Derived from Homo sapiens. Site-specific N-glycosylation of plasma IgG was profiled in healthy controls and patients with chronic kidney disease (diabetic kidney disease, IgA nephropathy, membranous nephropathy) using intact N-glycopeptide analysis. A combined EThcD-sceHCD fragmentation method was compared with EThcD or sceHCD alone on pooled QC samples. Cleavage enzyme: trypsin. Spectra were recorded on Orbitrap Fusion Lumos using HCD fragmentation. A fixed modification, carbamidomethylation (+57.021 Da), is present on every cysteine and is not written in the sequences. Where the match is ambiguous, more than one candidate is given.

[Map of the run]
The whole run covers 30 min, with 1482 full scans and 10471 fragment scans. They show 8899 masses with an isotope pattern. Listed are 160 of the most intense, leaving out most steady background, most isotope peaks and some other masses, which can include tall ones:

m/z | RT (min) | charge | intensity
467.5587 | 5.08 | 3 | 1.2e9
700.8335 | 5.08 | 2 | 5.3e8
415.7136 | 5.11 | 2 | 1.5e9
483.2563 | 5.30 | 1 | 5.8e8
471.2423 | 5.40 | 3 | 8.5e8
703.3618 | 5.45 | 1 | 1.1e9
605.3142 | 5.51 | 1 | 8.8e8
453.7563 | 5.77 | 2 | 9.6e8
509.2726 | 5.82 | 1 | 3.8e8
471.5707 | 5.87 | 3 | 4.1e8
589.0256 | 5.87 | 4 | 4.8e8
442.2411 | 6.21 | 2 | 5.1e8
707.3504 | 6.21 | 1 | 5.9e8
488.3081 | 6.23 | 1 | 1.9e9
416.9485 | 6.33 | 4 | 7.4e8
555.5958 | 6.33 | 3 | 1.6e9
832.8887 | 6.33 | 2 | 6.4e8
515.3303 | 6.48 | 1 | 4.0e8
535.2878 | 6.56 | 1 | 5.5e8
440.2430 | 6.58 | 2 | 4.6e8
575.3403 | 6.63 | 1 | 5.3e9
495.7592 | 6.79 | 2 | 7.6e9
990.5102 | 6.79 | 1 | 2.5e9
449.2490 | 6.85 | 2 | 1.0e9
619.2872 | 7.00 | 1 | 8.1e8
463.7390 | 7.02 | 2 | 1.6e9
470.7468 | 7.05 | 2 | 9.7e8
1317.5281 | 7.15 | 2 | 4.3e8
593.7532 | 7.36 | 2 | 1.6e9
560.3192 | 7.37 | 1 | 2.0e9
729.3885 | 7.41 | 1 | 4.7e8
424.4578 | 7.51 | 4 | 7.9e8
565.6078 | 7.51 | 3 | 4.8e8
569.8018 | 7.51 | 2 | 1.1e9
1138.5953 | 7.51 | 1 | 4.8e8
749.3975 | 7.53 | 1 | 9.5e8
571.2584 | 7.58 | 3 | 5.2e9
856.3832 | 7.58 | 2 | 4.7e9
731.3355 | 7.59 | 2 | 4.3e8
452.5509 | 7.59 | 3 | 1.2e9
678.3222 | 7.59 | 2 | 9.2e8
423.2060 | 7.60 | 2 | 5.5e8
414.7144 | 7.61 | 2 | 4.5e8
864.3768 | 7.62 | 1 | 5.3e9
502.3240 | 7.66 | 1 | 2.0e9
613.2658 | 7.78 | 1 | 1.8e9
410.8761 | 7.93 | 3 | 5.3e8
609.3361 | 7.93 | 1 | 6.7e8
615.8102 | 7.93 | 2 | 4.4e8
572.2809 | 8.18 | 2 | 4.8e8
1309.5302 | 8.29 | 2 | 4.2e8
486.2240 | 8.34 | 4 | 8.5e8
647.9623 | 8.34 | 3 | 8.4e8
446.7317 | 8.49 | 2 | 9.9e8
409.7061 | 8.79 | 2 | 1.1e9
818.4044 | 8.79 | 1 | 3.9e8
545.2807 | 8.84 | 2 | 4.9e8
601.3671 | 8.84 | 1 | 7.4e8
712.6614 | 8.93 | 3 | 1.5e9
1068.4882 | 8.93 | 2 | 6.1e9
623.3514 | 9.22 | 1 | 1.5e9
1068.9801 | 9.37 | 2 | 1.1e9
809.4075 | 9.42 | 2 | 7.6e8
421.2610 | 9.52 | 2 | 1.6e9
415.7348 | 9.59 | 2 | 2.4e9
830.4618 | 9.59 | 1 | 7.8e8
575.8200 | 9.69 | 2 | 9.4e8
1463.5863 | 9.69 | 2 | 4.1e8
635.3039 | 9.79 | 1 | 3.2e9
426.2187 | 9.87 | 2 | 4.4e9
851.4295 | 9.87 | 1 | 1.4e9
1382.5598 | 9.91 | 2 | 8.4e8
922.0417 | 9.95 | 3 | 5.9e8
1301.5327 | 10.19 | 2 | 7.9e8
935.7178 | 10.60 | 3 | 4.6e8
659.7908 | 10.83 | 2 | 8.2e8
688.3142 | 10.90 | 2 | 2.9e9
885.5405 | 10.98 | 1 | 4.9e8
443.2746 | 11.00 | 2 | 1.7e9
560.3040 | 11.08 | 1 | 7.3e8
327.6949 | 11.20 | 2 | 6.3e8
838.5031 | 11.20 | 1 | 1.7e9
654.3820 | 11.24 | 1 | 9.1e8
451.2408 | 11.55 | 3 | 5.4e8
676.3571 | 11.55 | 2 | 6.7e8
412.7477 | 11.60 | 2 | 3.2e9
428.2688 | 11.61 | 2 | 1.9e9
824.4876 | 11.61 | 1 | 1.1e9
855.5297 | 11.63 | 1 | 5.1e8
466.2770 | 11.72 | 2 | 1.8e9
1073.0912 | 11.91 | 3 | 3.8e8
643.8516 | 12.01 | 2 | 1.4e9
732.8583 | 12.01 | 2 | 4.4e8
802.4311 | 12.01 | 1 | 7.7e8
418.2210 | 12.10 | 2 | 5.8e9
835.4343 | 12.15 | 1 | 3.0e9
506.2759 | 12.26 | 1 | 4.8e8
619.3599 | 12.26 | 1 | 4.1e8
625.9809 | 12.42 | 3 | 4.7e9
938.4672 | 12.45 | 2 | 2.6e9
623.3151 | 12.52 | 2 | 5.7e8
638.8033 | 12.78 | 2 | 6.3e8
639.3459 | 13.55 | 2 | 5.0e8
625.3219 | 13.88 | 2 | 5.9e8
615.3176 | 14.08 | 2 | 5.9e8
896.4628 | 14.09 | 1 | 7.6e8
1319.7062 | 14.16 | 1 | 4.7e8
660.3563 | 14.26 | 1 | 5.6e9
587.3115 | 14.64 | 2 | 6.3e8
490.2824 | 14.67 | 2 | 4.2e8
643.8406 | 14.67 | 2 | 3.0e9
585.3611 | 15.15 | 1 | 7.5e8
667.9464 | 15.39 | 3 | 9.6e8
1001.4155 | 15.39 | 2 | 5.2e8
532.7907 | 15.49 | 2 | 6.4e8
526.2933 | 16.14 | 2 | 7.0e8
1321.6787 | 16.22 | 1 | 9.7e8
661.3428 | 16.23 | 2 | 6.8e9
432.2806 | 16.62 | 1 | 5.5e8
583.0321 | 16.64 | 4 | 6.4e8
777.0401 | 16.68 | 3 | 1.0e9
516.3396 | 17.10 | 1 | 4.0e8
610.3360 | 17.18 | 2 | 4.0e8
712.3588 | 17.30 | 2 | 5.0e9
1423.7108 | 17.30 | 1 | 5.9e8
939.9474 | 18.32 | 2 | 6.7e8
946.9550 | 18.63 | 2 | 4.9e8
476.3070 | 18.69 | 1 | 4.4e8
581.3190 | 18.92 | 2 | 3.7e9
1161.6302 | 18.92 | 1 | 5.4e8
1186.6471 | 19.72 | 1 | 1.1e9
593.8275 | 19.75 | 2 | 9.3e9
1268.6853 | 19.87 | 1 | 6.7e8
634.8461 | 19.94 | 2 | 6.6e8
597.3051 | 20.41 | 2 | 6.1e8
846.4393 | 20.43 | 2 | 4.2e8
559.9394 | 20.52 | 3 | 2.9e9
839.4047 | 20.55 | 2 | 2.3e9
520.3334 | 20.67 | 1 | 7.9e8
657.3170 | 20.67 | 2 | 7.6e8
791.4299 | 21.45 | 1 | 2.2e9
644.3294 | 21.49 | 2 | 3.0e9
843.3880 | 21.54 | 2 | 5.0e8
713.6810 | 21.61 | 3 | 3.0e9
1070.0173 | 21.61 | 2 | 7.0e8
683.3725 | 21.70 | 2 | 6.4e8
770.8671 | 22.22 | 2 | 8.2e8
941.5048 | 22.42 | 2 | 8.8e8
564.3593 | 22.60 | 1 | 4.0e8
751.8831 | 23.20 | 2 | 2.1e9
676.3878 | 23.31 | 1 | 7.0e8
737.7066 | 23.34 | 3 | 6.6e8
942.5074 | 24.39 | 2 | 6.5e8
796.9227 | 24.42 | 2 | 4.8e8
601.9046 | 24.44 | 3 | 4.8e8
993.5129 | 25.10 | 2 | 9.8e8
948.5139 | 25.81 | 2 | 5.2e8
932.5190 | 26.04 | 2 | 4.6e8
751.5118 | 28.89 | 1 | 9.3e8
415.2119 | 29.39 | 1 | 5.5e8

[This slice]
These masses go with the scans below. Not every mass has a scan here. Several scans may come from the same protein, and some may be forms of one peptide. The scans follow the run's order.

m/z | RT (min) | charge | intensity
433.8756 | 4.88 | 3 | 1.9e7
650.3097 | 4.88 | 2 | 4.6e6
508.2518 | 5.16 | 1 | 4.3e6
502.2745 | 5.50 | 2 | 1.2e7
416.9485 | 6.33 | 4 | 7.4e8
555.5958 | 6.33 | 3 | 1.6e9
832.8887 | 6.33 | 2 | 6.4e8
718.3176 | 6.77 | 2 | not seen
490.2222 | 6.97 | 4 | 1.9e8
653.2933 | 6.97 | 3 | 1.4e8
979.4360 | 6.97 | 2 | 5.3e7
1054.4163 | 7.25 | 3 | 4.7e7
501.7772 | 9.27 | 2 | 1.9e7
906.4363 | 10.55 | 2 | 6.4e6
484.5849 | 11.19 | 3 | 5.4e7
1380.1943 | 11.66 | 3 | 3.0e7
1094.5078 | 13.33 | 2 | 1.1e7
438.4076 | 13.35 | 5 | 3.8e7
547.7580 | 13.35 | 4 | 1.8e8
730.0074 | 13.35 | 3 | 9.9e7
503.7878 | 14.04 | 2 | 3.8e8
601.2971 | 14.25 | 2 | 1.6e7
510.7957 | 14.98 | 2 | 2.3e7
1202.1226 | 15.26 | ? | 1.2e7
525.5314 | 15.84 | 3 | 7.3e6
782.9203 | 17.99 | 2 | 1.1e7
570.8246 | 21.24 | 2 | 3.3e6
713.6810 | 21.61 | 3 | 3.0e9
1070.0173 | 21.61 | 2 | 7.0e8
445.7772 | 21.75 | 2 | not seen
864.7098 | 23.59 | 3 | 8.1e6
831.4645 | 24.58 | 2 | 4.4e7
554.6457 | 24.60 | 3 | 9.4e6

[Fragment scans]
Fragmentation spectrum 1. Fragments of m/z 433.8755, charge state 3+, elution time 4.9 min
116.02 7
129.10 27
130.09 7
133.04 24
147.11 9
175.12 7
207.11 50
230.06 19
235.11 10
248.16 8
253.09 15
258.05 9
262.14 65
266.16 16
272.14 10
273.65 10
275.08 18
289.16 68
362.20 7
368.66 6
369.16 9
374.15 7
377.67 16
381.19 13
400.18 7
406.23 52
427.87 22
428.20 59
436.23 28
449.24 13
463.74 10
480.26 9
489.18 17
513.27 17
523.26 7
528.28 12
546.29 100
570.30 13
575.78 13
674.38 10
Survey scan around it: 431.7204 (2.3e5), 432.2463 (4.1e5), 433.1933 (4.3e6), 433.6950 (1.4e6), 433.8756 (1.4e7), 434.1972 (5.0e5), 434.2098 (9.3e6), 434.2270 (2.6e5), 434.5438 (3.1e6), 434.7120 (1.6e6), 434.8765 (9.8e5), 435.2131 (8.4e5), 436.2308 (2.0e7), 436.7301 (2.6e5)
Ion assignments: 147.11 is y1, 248.16 is y2, 362.20 is y3, 449.24 is y4, 546.29 is y5, 273.65 is y5++, 674.38 is y6, 406.23 is y7++, 463.74 is y8++, 513.27 is y9++, 570.30 is y10++, 275.08 is b2, 374.15 is b3, 489.18 is b4, 377.67 is b6++, 129.10 is y1-H2O, 130.09 is y1-NH3, 528.28 is y5-H2O, 258.05 is b2-NH3, 368.66 is b6-H2O++, 369.16 is b6-NH3++, 133.04 is a1, 427.87 is precursor-H2O+++, 428.20 is precursor-NH3+++, 253.09 is internal DH, 266.16 is internal HK, 381.19 is internal DHK, 400.18 is internal PSNT, 480.26 is internal VDHK
Sequence: CNVDHKPSNTK
Confidence: 0.99
Protein: Immunoglobulin heavy constant gamma 2 (IGHG2, P01859) (or a close relative)

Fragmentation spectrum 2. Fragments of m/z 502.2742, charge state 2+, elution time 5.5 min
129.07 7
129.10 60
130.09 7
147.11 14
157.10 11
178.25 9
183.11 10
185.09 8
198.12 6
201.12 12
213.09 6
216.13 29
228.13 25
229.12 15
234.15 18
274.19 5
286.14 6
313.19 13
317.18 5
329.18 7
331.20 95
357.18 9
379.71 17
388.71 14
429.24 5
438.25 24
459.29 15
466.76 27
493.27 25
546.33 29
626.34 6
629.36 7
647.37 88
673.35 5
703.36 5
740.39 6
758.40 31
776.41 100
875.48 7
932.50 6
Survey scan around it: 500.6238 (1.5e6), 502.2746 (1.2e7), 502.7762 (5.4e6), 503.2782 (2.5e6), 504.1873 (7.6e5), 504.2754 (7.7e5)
Ion assignments: 234.15 is y2, 331.20 is y3, 546.33 is y5, 317.18 is y6++, 875.48 is y8, 438.25 is y8++, 673.35 is b6, 216.13 is y2-H2O, 313.19 is y3-H2O, 429.24 is y8-H2O++, 493.27 is precursor-H2O++
Sequence: QEISKSPKS
Confidence: 0.45
Alternatives: QEISKSKPS - 0.20; AGDIKTAAEK - 0.20

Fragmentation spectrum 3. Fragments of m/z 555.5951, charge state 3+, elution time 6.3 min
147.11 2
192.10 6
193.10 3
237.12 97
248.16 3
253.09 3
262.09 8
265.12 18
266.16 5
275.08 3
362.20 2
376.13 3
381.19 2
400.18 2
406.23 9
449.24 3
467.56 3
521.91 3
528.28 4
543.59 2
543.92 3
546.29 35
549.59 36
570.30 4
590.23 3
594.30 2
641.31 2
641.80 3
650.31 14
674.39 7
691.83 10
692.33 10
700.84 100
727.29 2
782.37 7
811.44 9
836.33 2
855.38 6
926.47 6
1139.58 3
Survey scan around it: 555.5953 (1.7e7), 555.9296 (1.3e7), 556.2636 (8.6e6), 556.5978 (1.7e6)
Relative to scan 1, this peptide measures about 365.16 Da heavier. The peaks in common include scan 1's y1, y2, y3, y4, y5, y6, y7++ and y10++.
Ion assignments: 147.11 is y1, 248.16 is y2, 362.20 is y3, 449.24 is y4, 546.29 is y5, 674.39 is y6, 811.44 is y7, 406.23 is y7++, 926.47 is y8, 1139.58 is y10, 570.30 is y10++, 650.31 is y11++, 700.84 is y12++, 467.56 is y12+++, 782.37 is y13++, 521.91 is y13+++, 265.12 is b2, 528.28 is y5-H2O, 641.31 is y11-H2O++, 641.80 is y11-NH3++, 691.83 is y12-H2O++, 692.33 is y12-NH3++, 836.33 is b7-H2O, 237.12 is a2, 549.59 is precursor-H2O+++, 253.09 is internal DH, 262.09 is internal TC, 266.16 is internal HK, 275.08 is internal CN, 376.13 is internal TCN, 381.19 is internal DHK, 400.18 is internal PSNT
Sequence: TYTCNVDHKPSNTK
Confidence: 0.99
Protein: Immunoglobulin heavy constant gamma 2 (IGHG2, P01859) (or a close relative)

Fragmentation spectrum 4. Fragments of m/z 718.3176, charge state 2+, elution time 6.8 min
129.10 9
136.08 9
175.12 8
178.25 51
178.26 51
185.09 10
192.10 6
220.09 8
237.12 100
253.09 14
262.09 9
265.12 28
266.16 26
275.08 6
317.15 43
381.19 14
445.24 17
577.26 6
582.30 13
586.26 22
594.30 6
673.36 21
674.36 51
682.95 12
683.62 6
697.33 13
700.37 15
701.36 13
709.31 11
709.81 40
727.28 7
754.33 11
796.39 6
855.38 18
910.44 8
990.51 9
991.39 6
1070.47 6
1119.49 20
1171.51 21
Against scan 3, this peptide measures about 229.14 Da lighter. Shared peaks include scan 3's b2. Shifted by that mass: scan 3's y4 to 220.09 (y2 here), y5 to 317.15 (y3 here), y6 to 445.24 (y4 here), y7 to 582.30 (y5 here), y8 to 697.33 (y6 here).
Ion assignments: 220.09 is y2, 317.15 is y3, 445.24 is y4, 582.30 is y5, 697.33 is y6, 796.39 is y7, 910.44 is y8, 1070.47 is y9, 1171.51 is y10, 586.26 is y10++, 265.12 is b2, 991.39 is b8, 1119.49 is b9, 577.26 is y10-H2O++, 237.12 is a2, 709.31 is precursor-H2O++, 709.81 is precursor-NH3++, 185.09 is internal PS, 253.09 is internal DH, 262.09 is internal TC, 266.16 is internal HK, 275.08 is internal CN, 381.19 is internal DHK, 136.08 is Imm-Y
Sequence: TYTCNVDHKPSN
Confidence: 0.99
Protein: Immunoglobulin heavy constant gamma 2 (IGHG2, P01859) (or a close relative)

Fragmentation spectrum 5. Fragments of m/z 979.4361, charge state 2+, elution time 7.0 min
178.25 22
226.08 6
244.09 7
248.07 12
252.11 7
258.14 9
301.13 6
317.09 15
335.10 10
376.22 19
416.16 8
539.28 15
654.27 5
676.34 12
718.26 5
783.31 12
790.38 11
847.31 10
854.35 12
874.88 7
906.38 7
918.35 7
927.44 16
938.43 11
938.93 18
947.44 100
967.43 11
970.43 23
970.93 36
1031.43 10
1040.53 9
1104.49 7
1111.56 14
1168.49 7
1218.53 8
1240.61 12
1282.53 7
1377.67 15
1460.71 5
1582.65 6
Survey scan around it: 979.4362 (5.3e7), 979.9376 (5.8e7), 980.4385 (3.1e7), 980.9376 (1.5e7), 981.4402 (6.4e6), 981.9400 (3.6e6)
Ion assignments: 376.22 is y3, 539.28 is y4, 676.34 is y5, 790.38 is y6, 927.44 is y7, 1040.53 is y8, 1111.56 is y9, 1240.61 is y10, 1377.67 is y11, 248.07 is b2, 335.10 is b3, 718.26 is b6, 847.31 is b7, 918.35 is b8, 1031.43 is b9, 1168.49 is b10, 1282.53 is b11, 1582.65 is b13, 906.38 is b15++, 258.14 is y2-NH3, 1460.71 is y12-CH4SO, 317.09 is b3-H2O, 416.16 is b4-H2O, 654.27 is b6-CH4SO, 854.35 is b8-CH4SO, 967.43 is b9-CH4SO, 1104.49 is b10-CH4SO, 1218.53 is b11-CH4SO, 783.31 is b13-NH3++, 947.44 is precursor-CH4SO++, 970.43 is precursor-H2O++, 970.93 is precursor-NH3++, 252.11 is internal HN, 301.13 is internal HY
Sequence: SCSVM(ox)HEALHNHYTQK
Confidence: 0.99
Protein: Immunoglobulin gamma-1 heavy chain (P0DOX5) (or a close relative)

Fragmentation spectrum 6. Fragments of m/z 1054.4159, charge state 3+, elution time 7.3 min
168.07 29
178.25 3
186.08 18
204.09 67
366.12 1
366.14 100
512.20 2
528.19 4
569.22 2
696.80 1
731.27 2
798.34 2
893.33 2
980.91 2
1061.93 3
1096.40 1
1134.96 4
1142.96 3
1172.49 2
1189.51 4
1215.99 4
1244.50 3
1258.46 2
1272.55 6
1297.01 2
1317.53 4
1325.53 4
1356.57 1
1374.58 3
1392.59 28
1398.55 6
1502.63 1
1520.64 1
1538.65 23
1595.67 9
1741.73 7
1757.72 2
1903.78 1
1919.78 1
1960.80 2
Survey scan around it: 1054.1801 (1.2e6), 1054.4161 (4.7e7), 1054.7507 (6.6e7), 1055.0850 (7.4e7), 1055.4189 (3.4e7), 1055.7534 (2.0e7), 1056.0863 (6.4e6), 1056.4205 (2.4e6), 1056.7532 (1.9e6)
Ion assignments: -
Sequence: no peptide assigned

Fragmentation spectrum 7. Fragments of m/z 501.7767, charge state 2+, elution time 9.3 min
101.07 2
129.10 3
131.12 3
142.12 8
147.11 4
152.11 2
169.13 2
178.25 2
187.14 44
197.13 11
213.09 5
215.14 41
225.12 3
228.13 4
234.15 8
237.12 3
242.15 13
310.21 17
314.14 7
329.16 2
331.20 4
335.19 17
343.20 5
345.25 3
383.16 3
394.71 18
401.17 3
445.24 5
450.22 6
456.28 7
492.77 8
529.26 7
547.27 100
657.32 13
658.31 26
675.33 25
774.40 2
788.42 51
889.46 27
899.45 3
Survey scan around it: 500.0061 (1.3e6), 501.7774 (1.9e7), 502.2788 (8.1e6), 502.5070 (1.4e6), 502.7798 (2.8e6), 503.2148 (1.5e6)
Ion assignments: -
Sequence: none found

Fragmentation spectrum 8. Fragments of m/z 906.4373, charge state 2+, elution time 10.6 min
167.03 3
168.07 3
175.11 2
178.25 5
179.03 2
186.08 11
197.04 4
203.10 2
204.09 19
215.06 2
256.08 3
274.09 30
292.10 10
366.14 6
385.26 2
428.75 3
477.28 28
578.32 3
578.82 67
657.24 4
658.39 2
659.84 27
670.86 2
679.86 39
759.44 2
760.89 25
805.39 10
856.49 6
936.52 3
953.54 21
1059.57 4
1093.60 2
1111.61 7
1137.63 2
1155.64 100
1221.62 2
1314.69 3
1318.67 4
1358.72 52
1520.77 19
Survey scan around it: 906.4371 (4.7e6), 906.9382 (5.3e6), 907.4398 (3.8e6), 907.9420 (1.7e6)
Ion assignments: 385.26 is y3, 658.39 is y6, 759.44 is y7, 856.49 is y8, 428.75 is y8++, 953.54 is y9, 477.28 is y9++, 203.10 is b2, 936.52 is y9-NH3, 175.11 is a2, 168.07 is HexNAc-2H2O oxonium, 186.08 is HexNAc-H2O oxonium, 204.09 is HexNAc oxonium, 274.09 is NeuAc-H2O oxonium, 292.10 is NeuAc oxonium, 366.14 is HexHexNAc oxonium, 578.32 is Y0++, 657.24 is HexHexNAcNeuAc oxonium, 679.86 is Y1++, 1155.64 is Y0, 1358.72 is Y1
Sequence: TTPPTTATPIR and O-linked sugar of composition HexNAc1Hex1NeuAc1 (+656.228 Da), position not fixed by the fragments
Confidence: 0.90
Protein: Fibronectin (FN1, P02751)

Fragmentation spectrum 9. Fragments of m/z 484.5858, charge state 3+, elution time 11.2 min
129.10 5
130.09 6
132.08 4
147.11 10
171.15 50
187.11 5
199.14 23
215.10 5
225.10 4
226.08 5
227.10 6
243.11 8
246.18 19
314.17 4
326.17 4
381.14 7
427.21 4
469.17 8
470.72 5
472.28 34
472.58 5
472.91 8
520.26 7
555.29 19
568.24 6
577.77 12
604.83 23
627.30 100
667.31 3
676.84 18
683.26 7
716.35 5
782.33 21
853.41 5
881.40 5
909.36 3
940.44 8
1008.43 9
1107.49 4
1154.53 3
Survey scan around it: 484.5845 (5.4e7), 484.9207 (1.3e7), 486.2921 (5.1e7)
Ion assignments: 147.11 is y1, 246.18 is y2, 472.28 is y4, 716.35 is y6, 853.41 is y7, 427.21 is y7++, 940.44 is y8, 470.72 is y8++, 520.26 is y9++, 1154.53 is y10, 577.77 is y10++, 627.30 is y11++, 676.84 is y12++, 199.14 is b2, 129.10 is y1-H2O, 130.09 is y1-NH3, 171.15 is a2, 187.11 is internal VS, 215.10 is internal VD, 225.10 is internal SH, 227.10 is internal PE, 314.17 is internal VVD, 326.17 is internal PEV, 469.17 is internal SHED
Sequence: VVVDVSHEDPEVK
Confidence: 0.99
Protein: Immunoglobulin gamma-1 heavy chain (P0DOX5) (or a close relative)

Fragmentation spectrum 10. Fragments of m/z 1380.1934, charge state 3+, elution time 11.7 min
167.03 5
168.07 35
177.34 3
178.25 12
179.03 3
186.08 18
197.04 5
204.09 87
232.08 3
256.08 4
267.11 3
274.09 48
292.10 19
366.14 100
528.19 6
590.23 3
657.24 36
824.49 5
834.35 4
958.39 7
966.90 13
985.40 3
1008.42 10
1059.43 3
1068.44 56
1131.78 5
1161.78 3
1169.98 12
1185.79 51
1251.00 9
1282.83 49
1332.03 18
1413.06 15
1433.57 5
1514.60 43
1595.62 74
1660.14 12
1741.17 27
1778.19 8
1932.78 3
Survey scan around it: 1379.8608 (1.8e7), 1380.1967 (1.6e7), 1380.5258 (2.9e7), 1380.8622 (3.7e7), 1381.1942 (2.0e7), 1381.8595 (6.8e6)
Ion assignments: 985.40 is y8, 267.11 is b2, 590.23 is b5, 834.35 is b7, 168.07 is HexNAc-2H2O oxonium, 186.08 is HexNAc-H2O oxonium, 204.09 is HexNAc oxonium, 274.09 is NeuAc-H2O oxonium, 292.10 is NeuAc oxonium, 366.14 is HexHexNAc oxonium, 528.19 is Hex2HexNAc oxonium, 657.24 is HexHexNAcNeuAc oxonium, 966.90 is Y0++, 1068.44 is Y1++, 1169.98 is Y2++, 1251.00 is Y3++, 1332.03 is Y4++, 1413.06 is Y5++, 1932.78 is Y0
Sequence: HEEGHMLN(HexNAc4Hex5NeuAc2)CTCFGQGR picked at isotope +1
Confidence: 0.90
Protein: Fibronectin (FN1, P02751)

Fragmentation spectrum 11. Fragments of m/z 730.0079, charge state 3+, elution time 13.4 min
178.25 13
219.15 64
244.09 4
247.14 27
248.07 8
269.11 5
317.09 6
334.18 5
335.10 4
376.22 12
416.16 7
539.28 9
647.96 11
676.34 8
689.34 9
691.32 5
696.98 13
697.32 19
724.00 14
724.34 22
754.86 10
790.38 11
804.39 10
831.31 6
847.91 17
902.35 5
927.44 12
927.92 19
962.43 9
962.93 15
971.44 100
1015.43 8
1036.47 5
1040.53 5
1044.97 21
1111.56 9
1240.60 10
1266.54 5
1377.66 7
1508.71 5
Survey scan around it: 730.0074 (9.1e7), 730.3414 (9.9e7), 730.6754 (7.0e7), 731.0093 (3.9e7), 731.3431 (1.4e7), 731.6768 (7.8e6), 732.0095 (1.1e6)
Compared with scan 5, the neutral mass is about 230.14 Da heavier. The peaks in common include that scan's y4, y5, y6, y7, y8, y9, y10 and y11.
Ion assignments: 376.22 is y3, 539.28 is y4, 676.34 is y5, 790.38 is y6, 927.44 is y7, 1040.53 is y8, 1111.56 is y9, 1240.60 is y10, 1377.66 is y11, 689.34 is y11++, 1508.71 is y12, 754.86 is y12++, 804.39 is y13++, 847.91 is y14++, 927.92 is y15++, 971.44 is y16++, 647.96 is y16+++, 1044.97 is y17++, 696.98 is y17+++, 247.14 is b2, 334.18 is b3, 962.43 is y16-H2O++, 962.93 is y16-NH3++, 1036.47 is y17-NH3++, 219.15 is a2, 724.00 is precursor-H2O+++, 724.34 is precursor-NH3+++, 248.07 is internal SC, 269.11 is internal MH, 317.09 is internal SCS-H2O, 335.10 is internal SCS, 697.32 is y17+++ iso1
Sequence: VFSCSVMHEALHNHYTQK
Confidence: 0.99
Protein: Immunoglobulin gamma-1 heavy chain (P0DOX5) (or a close relative)

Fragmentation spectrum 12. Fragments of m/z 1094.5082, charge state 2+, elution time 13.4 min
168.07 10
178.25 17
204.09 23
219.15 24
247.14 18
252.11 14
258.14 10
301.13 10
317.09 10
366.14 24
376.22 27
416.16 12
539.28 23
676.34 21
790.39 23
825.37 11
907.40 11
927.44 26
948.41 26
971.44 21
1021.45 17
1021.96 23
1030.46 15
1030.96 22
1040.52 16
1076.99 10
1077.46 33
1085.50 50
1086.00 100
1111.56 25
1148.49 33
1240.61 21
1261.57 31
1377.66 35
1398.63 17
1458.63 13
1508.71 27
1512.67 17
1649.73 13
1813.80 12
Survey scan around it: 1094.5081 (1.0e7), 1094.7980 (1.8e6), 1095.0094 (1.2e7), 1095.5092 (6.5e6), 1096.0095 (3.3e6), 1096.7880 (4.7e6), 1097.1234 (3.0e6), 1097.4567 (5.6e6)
The same neutral mass as scan 11, at another charge and at about the same time. Shared peaks include that scan's y6, y7, y8, y9, y10, y11, y12 and y16++.
Ion assignments: 376.22 is y3, 539.28 is y4, 676.34 is y5, 790.39 is y6, 927.44 is y7, 1040.52 is y8, 1111.56 is y9, 1240.61 is y10, 1377.66 is y11, 1508.71 is y12, 971.44 is y16++, 247.14 is b2, 948.41 is b8, 1077.46 is b9, 1148.49 is b10, 1261.57 is b11, 1398.63 is b12, 1512.67 is b13, 1649.73 is b14, 825.37 is b14++, 1021.45 is b17++, 258.14 is y2-NH3, 219.15 is a2, 1085.50 is precursor-H2O++, 1086.00 is precursor-NH3++, 252.11 is internal HN, 301.13 is internal HY, 1021.96 is b17++ iso1
Sequence: VFSCSVMHEALHNHYTQK
Confidence: 0.99
Protein: Immunoglobulin gamma-1 heavy chain (P0DOX5) (or a close relative)

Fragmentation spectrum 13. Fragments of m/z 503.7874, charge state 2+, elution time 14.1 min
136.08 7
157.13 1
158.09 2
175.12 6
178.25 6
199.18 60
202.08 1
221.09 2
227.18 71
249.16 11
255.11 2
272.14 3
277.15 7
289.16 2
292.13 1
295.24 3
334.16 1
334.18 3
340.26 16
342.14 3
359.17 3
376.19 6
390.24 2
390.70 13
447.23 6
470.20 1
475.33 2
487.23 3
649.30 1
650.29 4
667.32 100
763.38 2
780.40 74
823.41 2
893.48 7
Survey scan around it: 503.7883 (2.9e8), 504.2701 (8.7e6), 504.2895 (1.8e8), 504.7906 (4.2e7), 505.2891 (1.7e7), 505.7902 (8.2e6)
Ion assignments: 175.12 is y1, 289.16 is y2, 376.19 is y3, 447.23 is y4, 667.32 is y6, 334.16 is y6++, 780.40 is y7, 390.70 is y7++, 893.48 is y8, 227.18 is b2, 340.26 is b3, 158.09 is y1-NH3, 272.14 is y2-NH3, 359.17 is y3-NH3, 487.23 is y5-NH3, 649.30 is y6-H2O, 650.29 is y6-NH3, 763.38 is y7-NH3, 199.18 is a2, 202.08 is internal SN, 221.09 is internal YG, 249.16 is internal IY-CO, 277.15 is internal IY, 292.13 is internal YGA, 334.18 is internal IYG, 390.24 is internal LIY, 136.08 is Imm-Y
Sequence: LLIYGASNR
Confidence: 0.99

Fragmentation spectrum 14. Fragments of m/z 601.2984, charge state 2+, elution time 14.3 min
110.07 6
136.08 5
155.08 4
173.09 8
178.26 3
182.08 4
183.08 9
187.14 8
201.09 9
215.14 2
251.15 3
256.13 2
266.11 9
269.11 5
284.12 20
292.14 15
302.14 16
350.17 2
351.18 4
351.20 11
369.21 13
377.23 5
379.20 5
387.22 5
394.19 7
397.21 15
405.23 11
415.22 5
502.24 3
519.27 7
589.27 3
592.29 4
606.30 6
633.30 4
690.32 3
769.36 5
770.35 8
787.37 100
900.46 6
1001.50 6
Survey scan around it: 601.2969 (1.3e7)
Ion assignments: 182.08 is y1, 269.11 is y2, 633.30 is y5, 690.32 is y6, 787.37 is y7, 394.19 is y7++, 900.46 is y8, 1001.50 is y9, 201.09 is b2, 302.14 is b3, 415.22 is b4, 769.36 is y7-H2O, 770.35 is y7-NH3, 183.08 is b2-H2O, 284.12 is b3-H2O, 397.21 is b4-H2O, 502.24 is b10-NH3++, 173.09 is a2, 387.22 is a4, 592.29 is precursor-H2O++, 155.08 is internal PG, 187.14 is internal TI-CO, 215.14 is internal TI, 251.15 is internal HL, 292.14 is internal PGH, 369.21 is internal TIPG, 405.23 is internal IPGH, 519.27 is internal PGHLN, 606.30 is internal PGHLNS, 110.07 is Imm-H, 136.08 is Imm-Y
Sequence: EATIPGHLNSY
Confidence: 0.99
Protein: Fibronectin (FN1, P02751)

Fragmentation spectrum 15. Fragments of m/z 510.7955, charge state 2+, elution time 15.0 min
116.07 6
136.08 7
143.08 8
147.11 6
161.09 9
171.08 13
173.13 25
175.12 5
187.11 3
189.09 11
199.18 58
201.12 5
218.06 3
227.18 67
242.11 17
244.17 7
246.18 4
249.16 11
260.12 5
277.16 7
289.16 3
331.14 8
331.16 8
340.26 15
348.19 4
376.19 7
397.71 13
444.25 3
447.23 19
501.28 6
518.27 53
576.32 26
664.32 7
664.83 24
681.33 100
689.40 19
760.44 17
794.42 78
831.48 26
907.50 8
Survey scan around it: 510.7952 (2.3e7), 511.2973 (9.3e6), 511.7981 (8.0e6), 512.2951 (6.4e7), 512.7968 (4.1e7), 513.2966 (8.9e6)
Ion assignments: -
Sequence: not identified

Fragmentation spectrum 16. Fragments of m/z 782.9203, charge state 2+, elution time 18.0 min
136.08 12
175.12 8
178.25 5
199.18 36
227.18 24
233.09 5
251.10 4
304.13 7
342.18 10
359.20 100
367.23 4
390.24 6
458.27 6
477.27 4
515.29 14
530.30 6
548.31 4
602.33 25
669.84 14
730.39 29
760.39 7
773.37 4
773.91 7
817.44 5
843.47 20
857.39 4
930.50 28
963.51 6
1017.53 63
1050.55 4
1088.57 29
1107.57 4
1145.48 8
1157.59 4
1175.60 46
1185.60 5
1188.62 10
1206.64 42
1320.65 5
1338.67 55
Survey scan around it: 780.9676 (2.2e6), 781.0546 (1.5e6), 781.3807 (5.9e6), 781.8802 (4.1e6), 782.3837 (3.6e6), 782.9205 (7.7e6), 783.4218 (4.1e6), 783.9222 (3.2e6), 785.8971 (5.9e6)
Ion assignments: -
Sequence: no peptide assigned

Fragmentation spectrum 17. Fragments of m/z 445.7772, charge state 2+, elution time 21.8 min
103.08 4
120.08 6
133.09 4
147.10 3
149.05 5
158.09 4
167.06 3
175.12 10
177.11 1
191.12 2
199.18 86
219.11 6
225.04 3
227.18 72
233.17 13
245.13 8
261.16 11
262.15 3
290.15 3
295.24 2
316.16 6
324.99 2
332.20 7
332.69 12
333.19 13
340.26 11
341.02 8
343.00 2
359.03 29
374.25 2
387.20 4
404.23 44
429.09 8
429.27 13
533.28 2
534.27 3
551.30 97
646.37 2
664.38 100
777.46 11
Ion assignments: -
Sequence: not identified

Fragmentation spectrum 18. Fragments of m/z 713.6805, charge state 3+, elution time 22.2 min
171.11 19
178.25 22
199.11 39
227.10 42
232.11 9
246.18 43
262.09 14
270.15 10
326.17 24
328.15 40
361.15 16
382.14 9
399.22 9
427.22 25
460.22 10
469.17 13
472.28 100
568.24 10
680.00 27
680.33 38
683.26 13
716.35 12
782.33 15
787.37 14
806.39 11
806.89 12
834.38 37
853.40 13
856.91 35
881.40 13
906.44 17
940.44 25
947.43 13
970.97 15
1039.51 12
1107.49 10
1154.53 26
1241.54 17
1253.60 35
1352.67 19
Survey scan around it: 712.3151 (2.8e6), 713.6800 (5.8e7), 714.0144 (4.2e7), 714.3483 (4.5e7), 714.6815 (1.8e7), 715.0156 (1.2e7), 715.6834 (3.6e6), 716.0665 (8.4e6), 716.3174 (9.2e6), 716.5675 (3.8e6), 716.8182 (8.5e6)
Relative to scan 9, this peptide measures about 687.28 Da heavier. Recurring here: that scan's y2, y4, y6, y7, y8 and y10. Moved by the same mass, divided by the ion's charge: that scan's y11++ to 970.97 (y17++ here).
Ion assignments: 246.18 is y2, 472.28 is y4, 716.35 is y6, 853.40 is y7, 940.44 is y8, 1039.51 is y9, 1154.53 is y10, 1253.60 is y11, 1352.67 is y12, 806.39 is y14++, 856.91 is y15++, 906.44 is y16++, 970.97 is y17++, 680.00 is y18+++, 199.11 is b2, 328.15 is b3, 427.22 is b4, 787.37 is b7, 834.38 is b15++, 947.43 is b17++, 171.11 is a2, 399.22 is a4, 227.10 is internal PE, 262.09 is internal TC, 326.17 is internal PEV, 361.15 is internal VTC, 382.14 is internal HED, 460.22 is internal VTCV, 469.17 is internal SHED, 680.33 is y18+++ iso1, 806.89 is y14++ iso1
Sequence: TPEVTCVVVDVSHEDPEVK
Confidence: 0.99
Protein: Immunoglobulin gamma-1 heavy chain (P0DOX5) (or a close relative)

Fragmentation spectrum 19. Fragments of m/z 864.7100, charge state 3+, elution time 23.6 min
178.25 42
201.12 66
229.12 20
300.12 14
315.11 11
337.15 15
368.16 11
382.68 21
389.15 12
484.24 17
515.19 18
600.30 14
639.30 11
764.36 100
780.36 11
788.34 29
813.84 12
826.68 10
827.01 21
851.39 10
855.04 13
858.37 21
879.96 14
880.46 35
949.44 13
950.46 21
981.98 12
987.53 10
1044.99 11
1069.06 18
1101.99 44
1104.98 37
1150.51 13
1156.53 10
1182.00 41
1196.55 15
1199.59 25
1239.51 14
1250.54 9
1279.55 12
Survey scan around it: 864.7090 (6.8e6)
Ion assignments: 764.36 is y6, 382.68 is y6++, 949.44 is y8, 1150.51 is y10, 1279.55 is y11, 813.84 is y13++, 368.16 is b3, 780.36 is b7, 300.12 is internal PSD
Sequence: GFYPSDISVEW(diox)ESNGQPENNYK
Confidence: 0.40
Protein: Immunoglobulin heavy constant gamma 2 (IGHG2, P01859), if the peptide is right

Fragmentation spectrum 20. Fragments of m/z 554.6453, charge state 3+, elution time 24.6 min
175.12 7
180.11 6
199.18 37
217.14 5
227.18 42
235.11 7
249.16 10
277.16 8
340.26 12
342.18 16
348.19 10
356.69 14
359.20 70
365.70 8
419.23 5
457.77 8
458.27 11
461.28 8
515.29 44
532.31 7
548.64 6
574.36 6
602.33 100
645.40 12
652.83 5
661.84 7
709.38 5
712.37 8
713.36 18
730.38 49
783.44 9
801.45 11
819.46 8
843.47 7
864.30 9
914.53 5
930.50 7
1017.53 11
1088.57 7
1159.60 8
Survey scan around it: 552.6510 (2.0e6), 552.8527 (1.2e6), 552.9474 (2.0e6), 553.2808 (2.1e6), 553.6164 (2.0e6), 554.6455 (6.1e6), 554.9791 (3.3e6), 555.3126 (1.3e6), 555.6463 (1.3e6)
Ion assignments: 175.12 is y1, 359.20 is y3, 180.11 is y3++, 458.27 is y4, 515.29 is y5, 602.33 is y6, 730.38 is y7, 365.70 is y7++, 843.47 is y8, 930.50 is y9, 1017.53 is y10, 1088.57 is y11, 1159.60 is y12, 661.84 is y13++, 227.18 is b2, 340.26 is b3, 574.36 is b5, 645.40 is b6, 819.46 is b8, 342.18 is y3-NH3, 712.37 is y7-H2O, 713.36 is y7-NH3, 356.69 is y7-H2O++, 652.83 is y13-H2O++, 709.38 is y14-H2O++, 801.45 is b8-H2O, 914.53 is b9-H2O, 199.18 is a2, 548.64 is precursor-H2O+++, 235.11 is internal YA, 249.16 is internal IY-CO, 277.16 is internal IY, 348.19 is internal IYA, 419.23 is internal IYAA, 461.28 is internal LIYA
Sequence: LLIYAASSLQSGVPSR
Confidence: 0.99
Protein: Immunoglobulin kappa variable 1-39 (IGKV1-39, P01597) (or a close relative)

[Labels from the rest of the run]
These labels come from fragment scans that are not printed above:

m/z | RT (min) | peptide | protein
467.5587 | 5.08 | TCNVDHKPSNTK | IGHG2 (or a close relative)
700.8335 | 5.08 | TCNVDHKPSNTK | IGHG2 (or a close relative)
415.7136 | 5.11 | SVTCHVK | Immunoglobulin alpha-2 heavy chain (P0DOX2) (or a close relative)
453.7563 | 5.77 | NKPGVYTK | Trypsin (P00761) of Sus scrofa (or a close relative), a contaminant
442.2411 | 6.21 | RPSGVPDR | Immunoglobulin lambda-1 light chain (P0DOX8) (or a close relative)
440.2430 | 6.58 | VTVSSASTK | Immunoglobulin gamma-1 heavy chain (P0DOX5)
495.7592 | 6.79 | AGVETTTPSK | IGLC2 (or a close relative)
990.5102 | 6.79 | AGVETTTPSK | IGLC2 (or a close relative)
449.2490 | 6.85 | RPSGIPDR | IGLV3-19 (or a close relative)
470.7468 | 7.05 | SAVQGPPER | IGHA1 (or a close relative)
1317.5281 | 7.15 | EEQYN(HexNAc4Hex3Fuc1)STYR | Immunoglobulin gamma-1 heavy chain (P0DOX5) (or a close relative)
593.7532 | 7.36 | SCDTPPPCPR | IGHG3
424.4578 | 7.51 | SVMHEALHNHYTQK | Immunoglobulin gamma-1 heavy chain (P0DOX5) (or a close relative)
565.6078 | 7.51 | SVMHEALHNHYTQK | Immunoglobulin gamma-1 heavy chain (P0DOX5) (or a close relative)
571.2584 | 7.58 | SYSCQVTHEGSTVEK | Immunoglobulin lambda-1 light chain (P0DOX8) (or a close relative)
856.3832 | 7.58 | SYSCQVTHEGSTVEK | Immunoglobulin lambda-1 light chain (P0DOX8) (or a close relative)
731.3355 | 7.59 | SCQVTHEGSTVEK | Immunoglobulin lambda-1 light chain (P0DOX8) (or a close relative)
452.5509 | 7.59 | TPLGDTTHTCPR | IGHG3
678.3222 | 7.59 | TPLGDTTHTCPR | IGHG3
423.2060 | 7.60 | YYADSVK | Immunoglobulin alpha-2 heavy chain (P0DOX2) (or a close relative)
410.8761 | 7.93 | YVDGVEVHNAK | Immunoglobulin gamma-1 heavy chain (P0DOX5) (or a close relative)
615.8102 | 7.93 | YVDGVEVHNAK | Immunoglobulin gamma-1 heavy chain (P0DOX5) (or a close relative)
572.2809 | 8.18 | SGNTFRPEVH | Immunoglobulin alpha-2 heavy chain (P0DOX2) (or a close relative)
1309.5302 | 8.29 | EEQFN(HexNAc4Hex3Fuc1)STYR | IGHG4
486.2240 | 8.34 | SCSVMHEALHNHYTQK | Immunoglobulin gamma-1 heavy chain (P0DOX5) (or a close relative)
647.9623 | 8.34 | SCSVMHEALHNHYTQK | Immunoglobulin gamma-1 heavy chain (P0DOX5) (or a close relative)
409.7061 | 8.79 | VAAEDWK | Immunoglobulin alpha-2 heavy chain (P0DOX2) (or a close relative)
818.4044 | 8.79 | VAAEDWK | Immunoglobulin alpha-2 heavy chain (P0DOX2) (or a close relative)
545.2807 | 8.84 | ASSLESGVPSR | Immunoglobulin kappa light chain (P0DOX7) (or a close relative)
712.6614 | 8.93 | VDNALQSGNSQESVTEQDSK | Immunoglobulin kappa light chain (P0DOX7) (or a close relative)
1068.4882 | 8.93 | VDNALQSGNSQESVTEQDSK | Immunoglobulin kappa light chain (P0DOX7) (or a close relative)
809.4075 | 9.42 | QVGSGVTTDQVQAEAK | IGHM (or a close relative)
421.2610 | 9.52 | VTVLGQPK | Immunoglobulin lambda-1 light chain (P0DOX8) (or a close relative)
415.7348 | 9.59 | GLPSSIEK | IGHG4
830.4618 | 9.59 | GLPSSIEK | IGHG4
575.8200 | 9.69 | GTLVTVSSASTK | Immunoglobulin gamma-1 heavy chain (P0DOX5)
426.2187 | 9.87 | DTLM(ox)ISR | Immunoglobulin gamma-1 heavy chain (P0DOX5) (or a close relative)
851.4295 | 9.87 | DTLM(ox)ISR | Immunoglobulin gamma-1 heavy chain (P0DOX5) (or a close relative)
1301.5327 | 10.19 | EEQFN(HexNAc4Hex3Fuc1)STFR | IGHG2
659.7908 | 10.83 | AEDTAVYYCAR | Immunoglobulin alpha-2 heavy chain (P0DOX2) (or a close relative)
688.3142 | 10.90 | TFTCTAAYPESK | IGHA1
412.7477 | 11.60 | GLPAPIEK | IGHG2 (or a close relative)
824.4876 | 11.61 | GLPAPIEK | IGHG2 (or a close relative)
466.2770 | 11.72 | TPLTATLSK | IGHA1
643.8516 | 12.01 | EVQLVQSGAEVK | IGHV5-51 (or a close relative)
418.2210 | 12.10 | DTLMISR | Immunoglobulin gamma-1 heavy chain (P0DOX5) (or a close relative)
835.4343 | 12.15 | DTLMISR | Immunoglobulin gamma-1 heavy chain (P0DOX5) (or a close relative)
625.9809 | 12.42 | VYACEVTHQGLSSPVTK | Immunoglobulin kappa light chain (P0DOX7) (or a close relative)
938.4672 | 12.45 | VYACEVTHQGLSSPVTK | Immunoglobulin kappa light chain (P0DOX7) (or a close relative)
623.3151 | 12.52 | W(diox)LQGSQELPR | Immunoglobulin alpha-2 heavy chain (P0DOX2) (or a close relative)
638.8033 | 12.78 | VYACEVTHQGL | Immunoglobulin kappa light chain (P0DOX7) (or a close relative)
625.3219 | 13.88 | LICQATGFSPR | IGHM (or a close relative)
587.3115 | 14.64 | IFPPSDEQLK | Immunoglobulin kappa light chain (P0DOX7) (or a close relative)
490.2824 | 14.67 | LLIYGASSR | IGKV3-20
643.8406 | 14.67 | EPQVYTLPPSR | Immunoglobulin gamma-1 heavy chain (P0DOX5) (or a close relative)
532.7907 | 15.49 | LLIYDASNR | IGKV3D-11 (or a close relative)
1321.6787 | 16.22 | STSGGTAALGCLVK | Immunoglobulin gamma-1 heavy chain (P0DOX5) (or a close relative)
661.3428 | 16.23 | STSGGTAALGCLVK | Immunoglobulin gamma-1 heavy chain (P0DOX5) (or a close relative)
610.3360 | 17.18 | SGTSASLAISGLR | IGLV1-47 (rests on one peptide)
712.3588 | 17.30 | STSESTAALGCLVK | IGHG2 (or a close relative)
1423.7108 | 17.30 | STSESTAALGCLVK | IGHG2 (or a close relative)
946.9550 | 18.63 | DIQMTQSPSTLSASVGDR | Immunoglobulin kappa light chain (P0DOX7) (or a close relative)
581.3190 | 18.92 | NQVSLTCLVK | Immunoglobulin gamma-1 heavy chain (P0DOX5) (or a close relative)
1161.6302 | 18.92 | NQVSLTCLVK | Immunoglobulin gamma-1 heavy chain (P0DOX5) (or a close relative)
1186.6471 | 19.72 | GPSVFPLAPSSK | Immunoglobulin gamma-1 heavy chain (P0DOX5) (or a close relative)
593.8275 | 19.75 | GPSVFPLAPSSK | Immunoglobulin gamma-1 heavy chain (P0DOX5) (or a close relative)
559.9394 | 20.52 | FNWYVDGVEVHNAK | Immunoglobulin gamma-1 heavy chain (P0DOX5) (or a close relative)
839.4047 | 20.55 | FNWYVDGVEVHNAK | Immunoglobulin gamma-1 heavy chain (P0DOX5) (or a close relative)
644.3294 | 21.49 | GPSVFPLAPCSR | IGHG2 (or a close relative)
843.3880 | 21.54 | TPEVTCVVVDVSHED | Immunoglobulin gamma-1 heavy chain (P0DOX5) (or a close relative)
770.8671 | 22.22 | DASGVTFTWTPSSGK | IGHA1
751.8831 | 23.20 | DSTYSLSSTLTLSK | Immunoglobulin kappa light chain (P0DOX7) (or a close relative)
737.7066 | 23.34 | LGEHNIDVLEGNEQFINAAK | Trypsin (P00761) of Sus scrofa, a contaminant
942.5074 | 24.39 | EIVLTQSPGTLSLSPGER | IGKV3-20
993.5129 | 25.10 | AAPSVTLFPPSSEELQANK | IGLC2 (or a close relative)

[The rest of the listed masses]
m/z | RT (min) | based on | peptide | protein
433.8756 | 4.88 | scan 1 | CNVDHKPSNTK | IGHG2 (or a close relative)
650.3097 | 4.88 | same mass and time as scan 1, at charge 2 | CNVDHKPSNTK | IGHG2 (or a close relative)
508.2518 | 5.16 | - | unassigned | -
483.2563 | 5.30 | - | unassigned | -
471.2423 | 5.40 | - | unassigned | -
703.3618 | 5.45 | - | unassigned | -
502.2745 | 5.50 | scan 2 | QEISKSPKS (only a guess) | -
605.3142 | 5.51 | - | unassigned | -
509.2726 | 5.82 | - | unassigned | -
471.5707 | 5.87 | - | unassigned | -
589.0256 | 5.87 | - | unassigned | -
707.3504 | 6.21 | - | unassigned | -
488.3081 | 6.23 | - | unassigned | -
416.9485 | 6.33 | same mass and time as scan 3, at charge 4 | TYTCNVDHKPSNTK | IGHG2 (or a close relative)
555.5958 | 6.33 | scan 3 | TYTCNVDHKPSNTK | IGHG2 (or a close relative)
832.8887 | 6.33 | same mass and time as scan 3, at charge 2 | TYTCNVDHKPSNTK | IGHG2 (or a close relative)
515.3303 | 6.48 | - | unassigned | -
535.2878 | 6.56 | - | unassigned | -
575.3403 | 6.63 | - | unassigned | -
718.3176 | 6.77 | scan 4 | TYTCNVDHKPSN | IGHG2 (or a close relative)
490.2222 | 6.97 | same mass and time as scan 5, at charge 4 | SCSVM(ox)HEALHNHYTQK | Immunoglobulin gamma-1 heavy chain (P0DOX5) (or a close relative)
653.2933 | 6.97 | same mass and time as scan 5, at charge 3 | SCSVM(ox)HEALHNHYTQK | Immunoglobulin gamma-1 heavy chain (P0DOX5) (or a close relative)
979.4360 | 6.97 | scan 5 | SCSVM(ox)HEALHNHYTQK | Immunoglobulin gamma-1 heavy chain (P0DOX5) (or a close relative)
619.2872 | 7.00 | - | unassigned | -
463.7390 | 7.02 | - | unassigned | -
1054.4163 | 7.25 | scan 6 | unassigned | -
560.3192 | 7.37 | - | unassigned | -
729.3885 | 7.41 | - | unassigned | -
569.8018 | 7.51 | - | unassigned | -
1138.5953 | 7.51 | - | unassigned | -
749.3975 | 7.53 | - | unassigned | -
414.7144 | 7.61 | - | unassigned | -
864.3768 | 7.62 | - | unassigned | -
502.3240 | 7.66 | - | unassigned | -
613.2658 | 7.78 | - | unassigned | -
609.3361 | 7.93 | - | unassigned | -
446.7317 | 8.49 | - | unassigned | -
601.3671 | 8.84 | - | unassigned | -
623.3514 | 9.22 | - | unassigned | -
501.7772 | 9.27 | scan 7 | unassigned | -
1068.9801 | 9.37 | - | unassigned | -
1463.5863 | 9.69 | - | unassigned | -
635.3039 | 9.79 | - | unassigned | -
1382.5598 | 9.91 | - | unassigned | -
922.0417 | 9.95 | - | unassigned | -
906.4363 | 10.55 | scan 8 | TTPPTTATPIR + O-linked sugar of composition HexNAc1Hex1NeuAc1 (+656.228 Da) (site open) | FN1
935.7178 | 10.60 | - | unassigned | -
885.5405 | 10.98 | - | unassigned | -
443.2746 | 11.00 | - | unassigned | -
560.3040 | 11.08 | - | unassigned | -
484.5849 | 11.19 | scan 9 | VVVDVSHEDPEVK | Immunoglobulin gamma-1 heavy chain (P0DOX5) (or a close relative)
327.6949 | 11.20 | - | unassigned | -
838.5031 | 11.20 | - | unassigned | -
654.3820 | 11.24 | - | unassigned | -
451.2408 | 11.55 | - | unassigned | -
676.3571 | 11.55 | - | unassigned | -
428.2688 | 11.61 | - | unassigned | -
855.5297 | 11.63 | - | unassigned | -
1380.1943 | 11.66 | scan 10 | HEEGHMLN(HexNAc4Hex5NeuAc2)CTCFGQGR picked at isotope +1 | FN1
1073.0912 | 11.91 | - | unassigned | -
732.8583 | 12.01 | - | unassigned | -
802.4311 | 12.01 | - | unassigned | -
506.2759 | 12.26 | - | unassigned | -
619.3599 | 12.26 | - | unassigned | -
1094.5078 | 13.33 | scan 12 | VFSCSVMHEALHNHYTQK | Immunoglobulin gamma-1 heavy chain (P0DOX5) (or a close relative)
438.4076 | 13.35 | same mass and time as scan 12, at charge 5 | VFSCSVMHEALHNHYTQK | Immunoglobulin gamma-1 heavy chain (P0DOX5) (or a close relative)
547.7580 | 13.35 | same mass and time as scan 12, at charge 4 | VFSCSVMHEALHNHYTQK | Immunoglobulin gamma-1 heavy chain (P0DOX5) (or a close relative)
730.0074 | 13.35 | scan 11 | VFSCSVMHEALHNHYTQK | Immunoglobulin gamma-1 heavy chain (P0DOX5) (or a close relative)
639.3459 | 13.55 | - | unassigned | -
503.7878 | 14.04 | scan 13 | LLIYGASNR | -
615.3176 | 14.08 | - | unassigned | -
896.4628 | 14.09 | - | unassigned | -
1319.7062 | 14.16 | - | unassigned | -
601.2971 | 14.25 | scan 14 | EATIPGHLNSY | FN1
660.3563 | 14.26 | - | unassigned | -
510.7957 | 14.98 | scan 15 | unassigned | -
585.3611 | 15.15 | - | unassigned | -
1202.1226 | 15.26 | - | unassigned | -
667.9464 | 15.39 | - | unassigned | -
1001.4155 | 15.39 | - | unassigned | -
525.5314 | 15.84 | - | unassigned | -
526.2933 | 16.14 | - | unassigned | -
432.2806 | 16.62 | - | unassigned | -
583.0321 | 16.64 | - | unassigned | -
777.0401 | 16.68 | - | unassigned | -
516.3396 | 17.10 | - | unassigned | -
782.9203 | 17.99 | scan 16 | unassigned | -
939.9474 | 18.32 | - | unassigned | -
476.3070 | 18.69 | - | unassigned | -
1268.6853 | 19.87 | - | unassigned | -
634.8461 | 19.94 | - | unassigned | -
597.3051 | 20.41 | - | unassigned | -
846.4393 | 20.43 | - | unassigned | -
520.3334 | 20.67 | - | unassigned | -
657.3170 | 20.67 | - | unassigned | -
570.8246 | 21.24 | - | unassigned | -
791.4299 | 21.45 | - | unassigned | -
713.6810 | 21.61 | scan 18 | TPEVTCVVVDVSHEDPEVK | Immunoglobulin gamma-1 heavy chain (P0DOX5) (or a close relative)
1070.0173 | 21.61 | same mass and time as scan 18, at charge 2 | TPEVTCVVVDVSHEDPEVK | Immunoglobulin gamma-1 heavy chain (P0DOX5) (or a close relative)
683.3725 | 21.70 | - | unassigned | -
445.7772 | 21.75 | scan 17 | unassigned | -
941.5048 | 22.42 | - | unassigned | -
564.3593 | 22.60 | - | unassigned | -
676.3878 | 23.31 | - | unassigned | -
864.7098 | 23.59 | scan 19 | GFYPSDISVEW(diox)ESNGQPENNYK (only a guess) | IGHG2, if the peptide is right
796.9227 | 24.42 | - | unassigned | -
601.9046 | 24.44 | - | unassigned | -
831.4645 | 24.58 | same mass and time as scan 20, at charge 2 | LLIYAASSLQSGVPSR | IGKV1-39 (or a close relative)
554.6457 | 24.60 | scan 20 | LLIYAASSLQSGVPSR | IGKV1-39 (or a close relative)
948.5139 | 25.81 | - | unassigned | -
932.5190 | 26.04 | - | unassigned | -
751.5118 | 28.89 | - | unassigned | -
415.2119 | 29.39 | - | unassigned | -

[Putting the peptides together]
- Scans 1, 3 and 4: 3 peptides of Immunoglobulin heavy constant gamma 2 (IGHG2, P01859). These scans cover residues 80-93 of its 395 residues. Each could also come from a close relative. Scan 19 may belong here too.
- Scans 5, 9, 11, 12 and 18: 4 peptides of Immunoglobulin gamma-1 heavy chain (P0DOX5). These scans cover residues 258-276 and 424-441 of its 449 residues. Each could also come from a close relative.
- Scans 8, 10 and 14: 3 peptides of Fibronectin (FN1, P02751). These scans cover residues 535-550, 656-666 and 2151-2161 of its 2477 residues.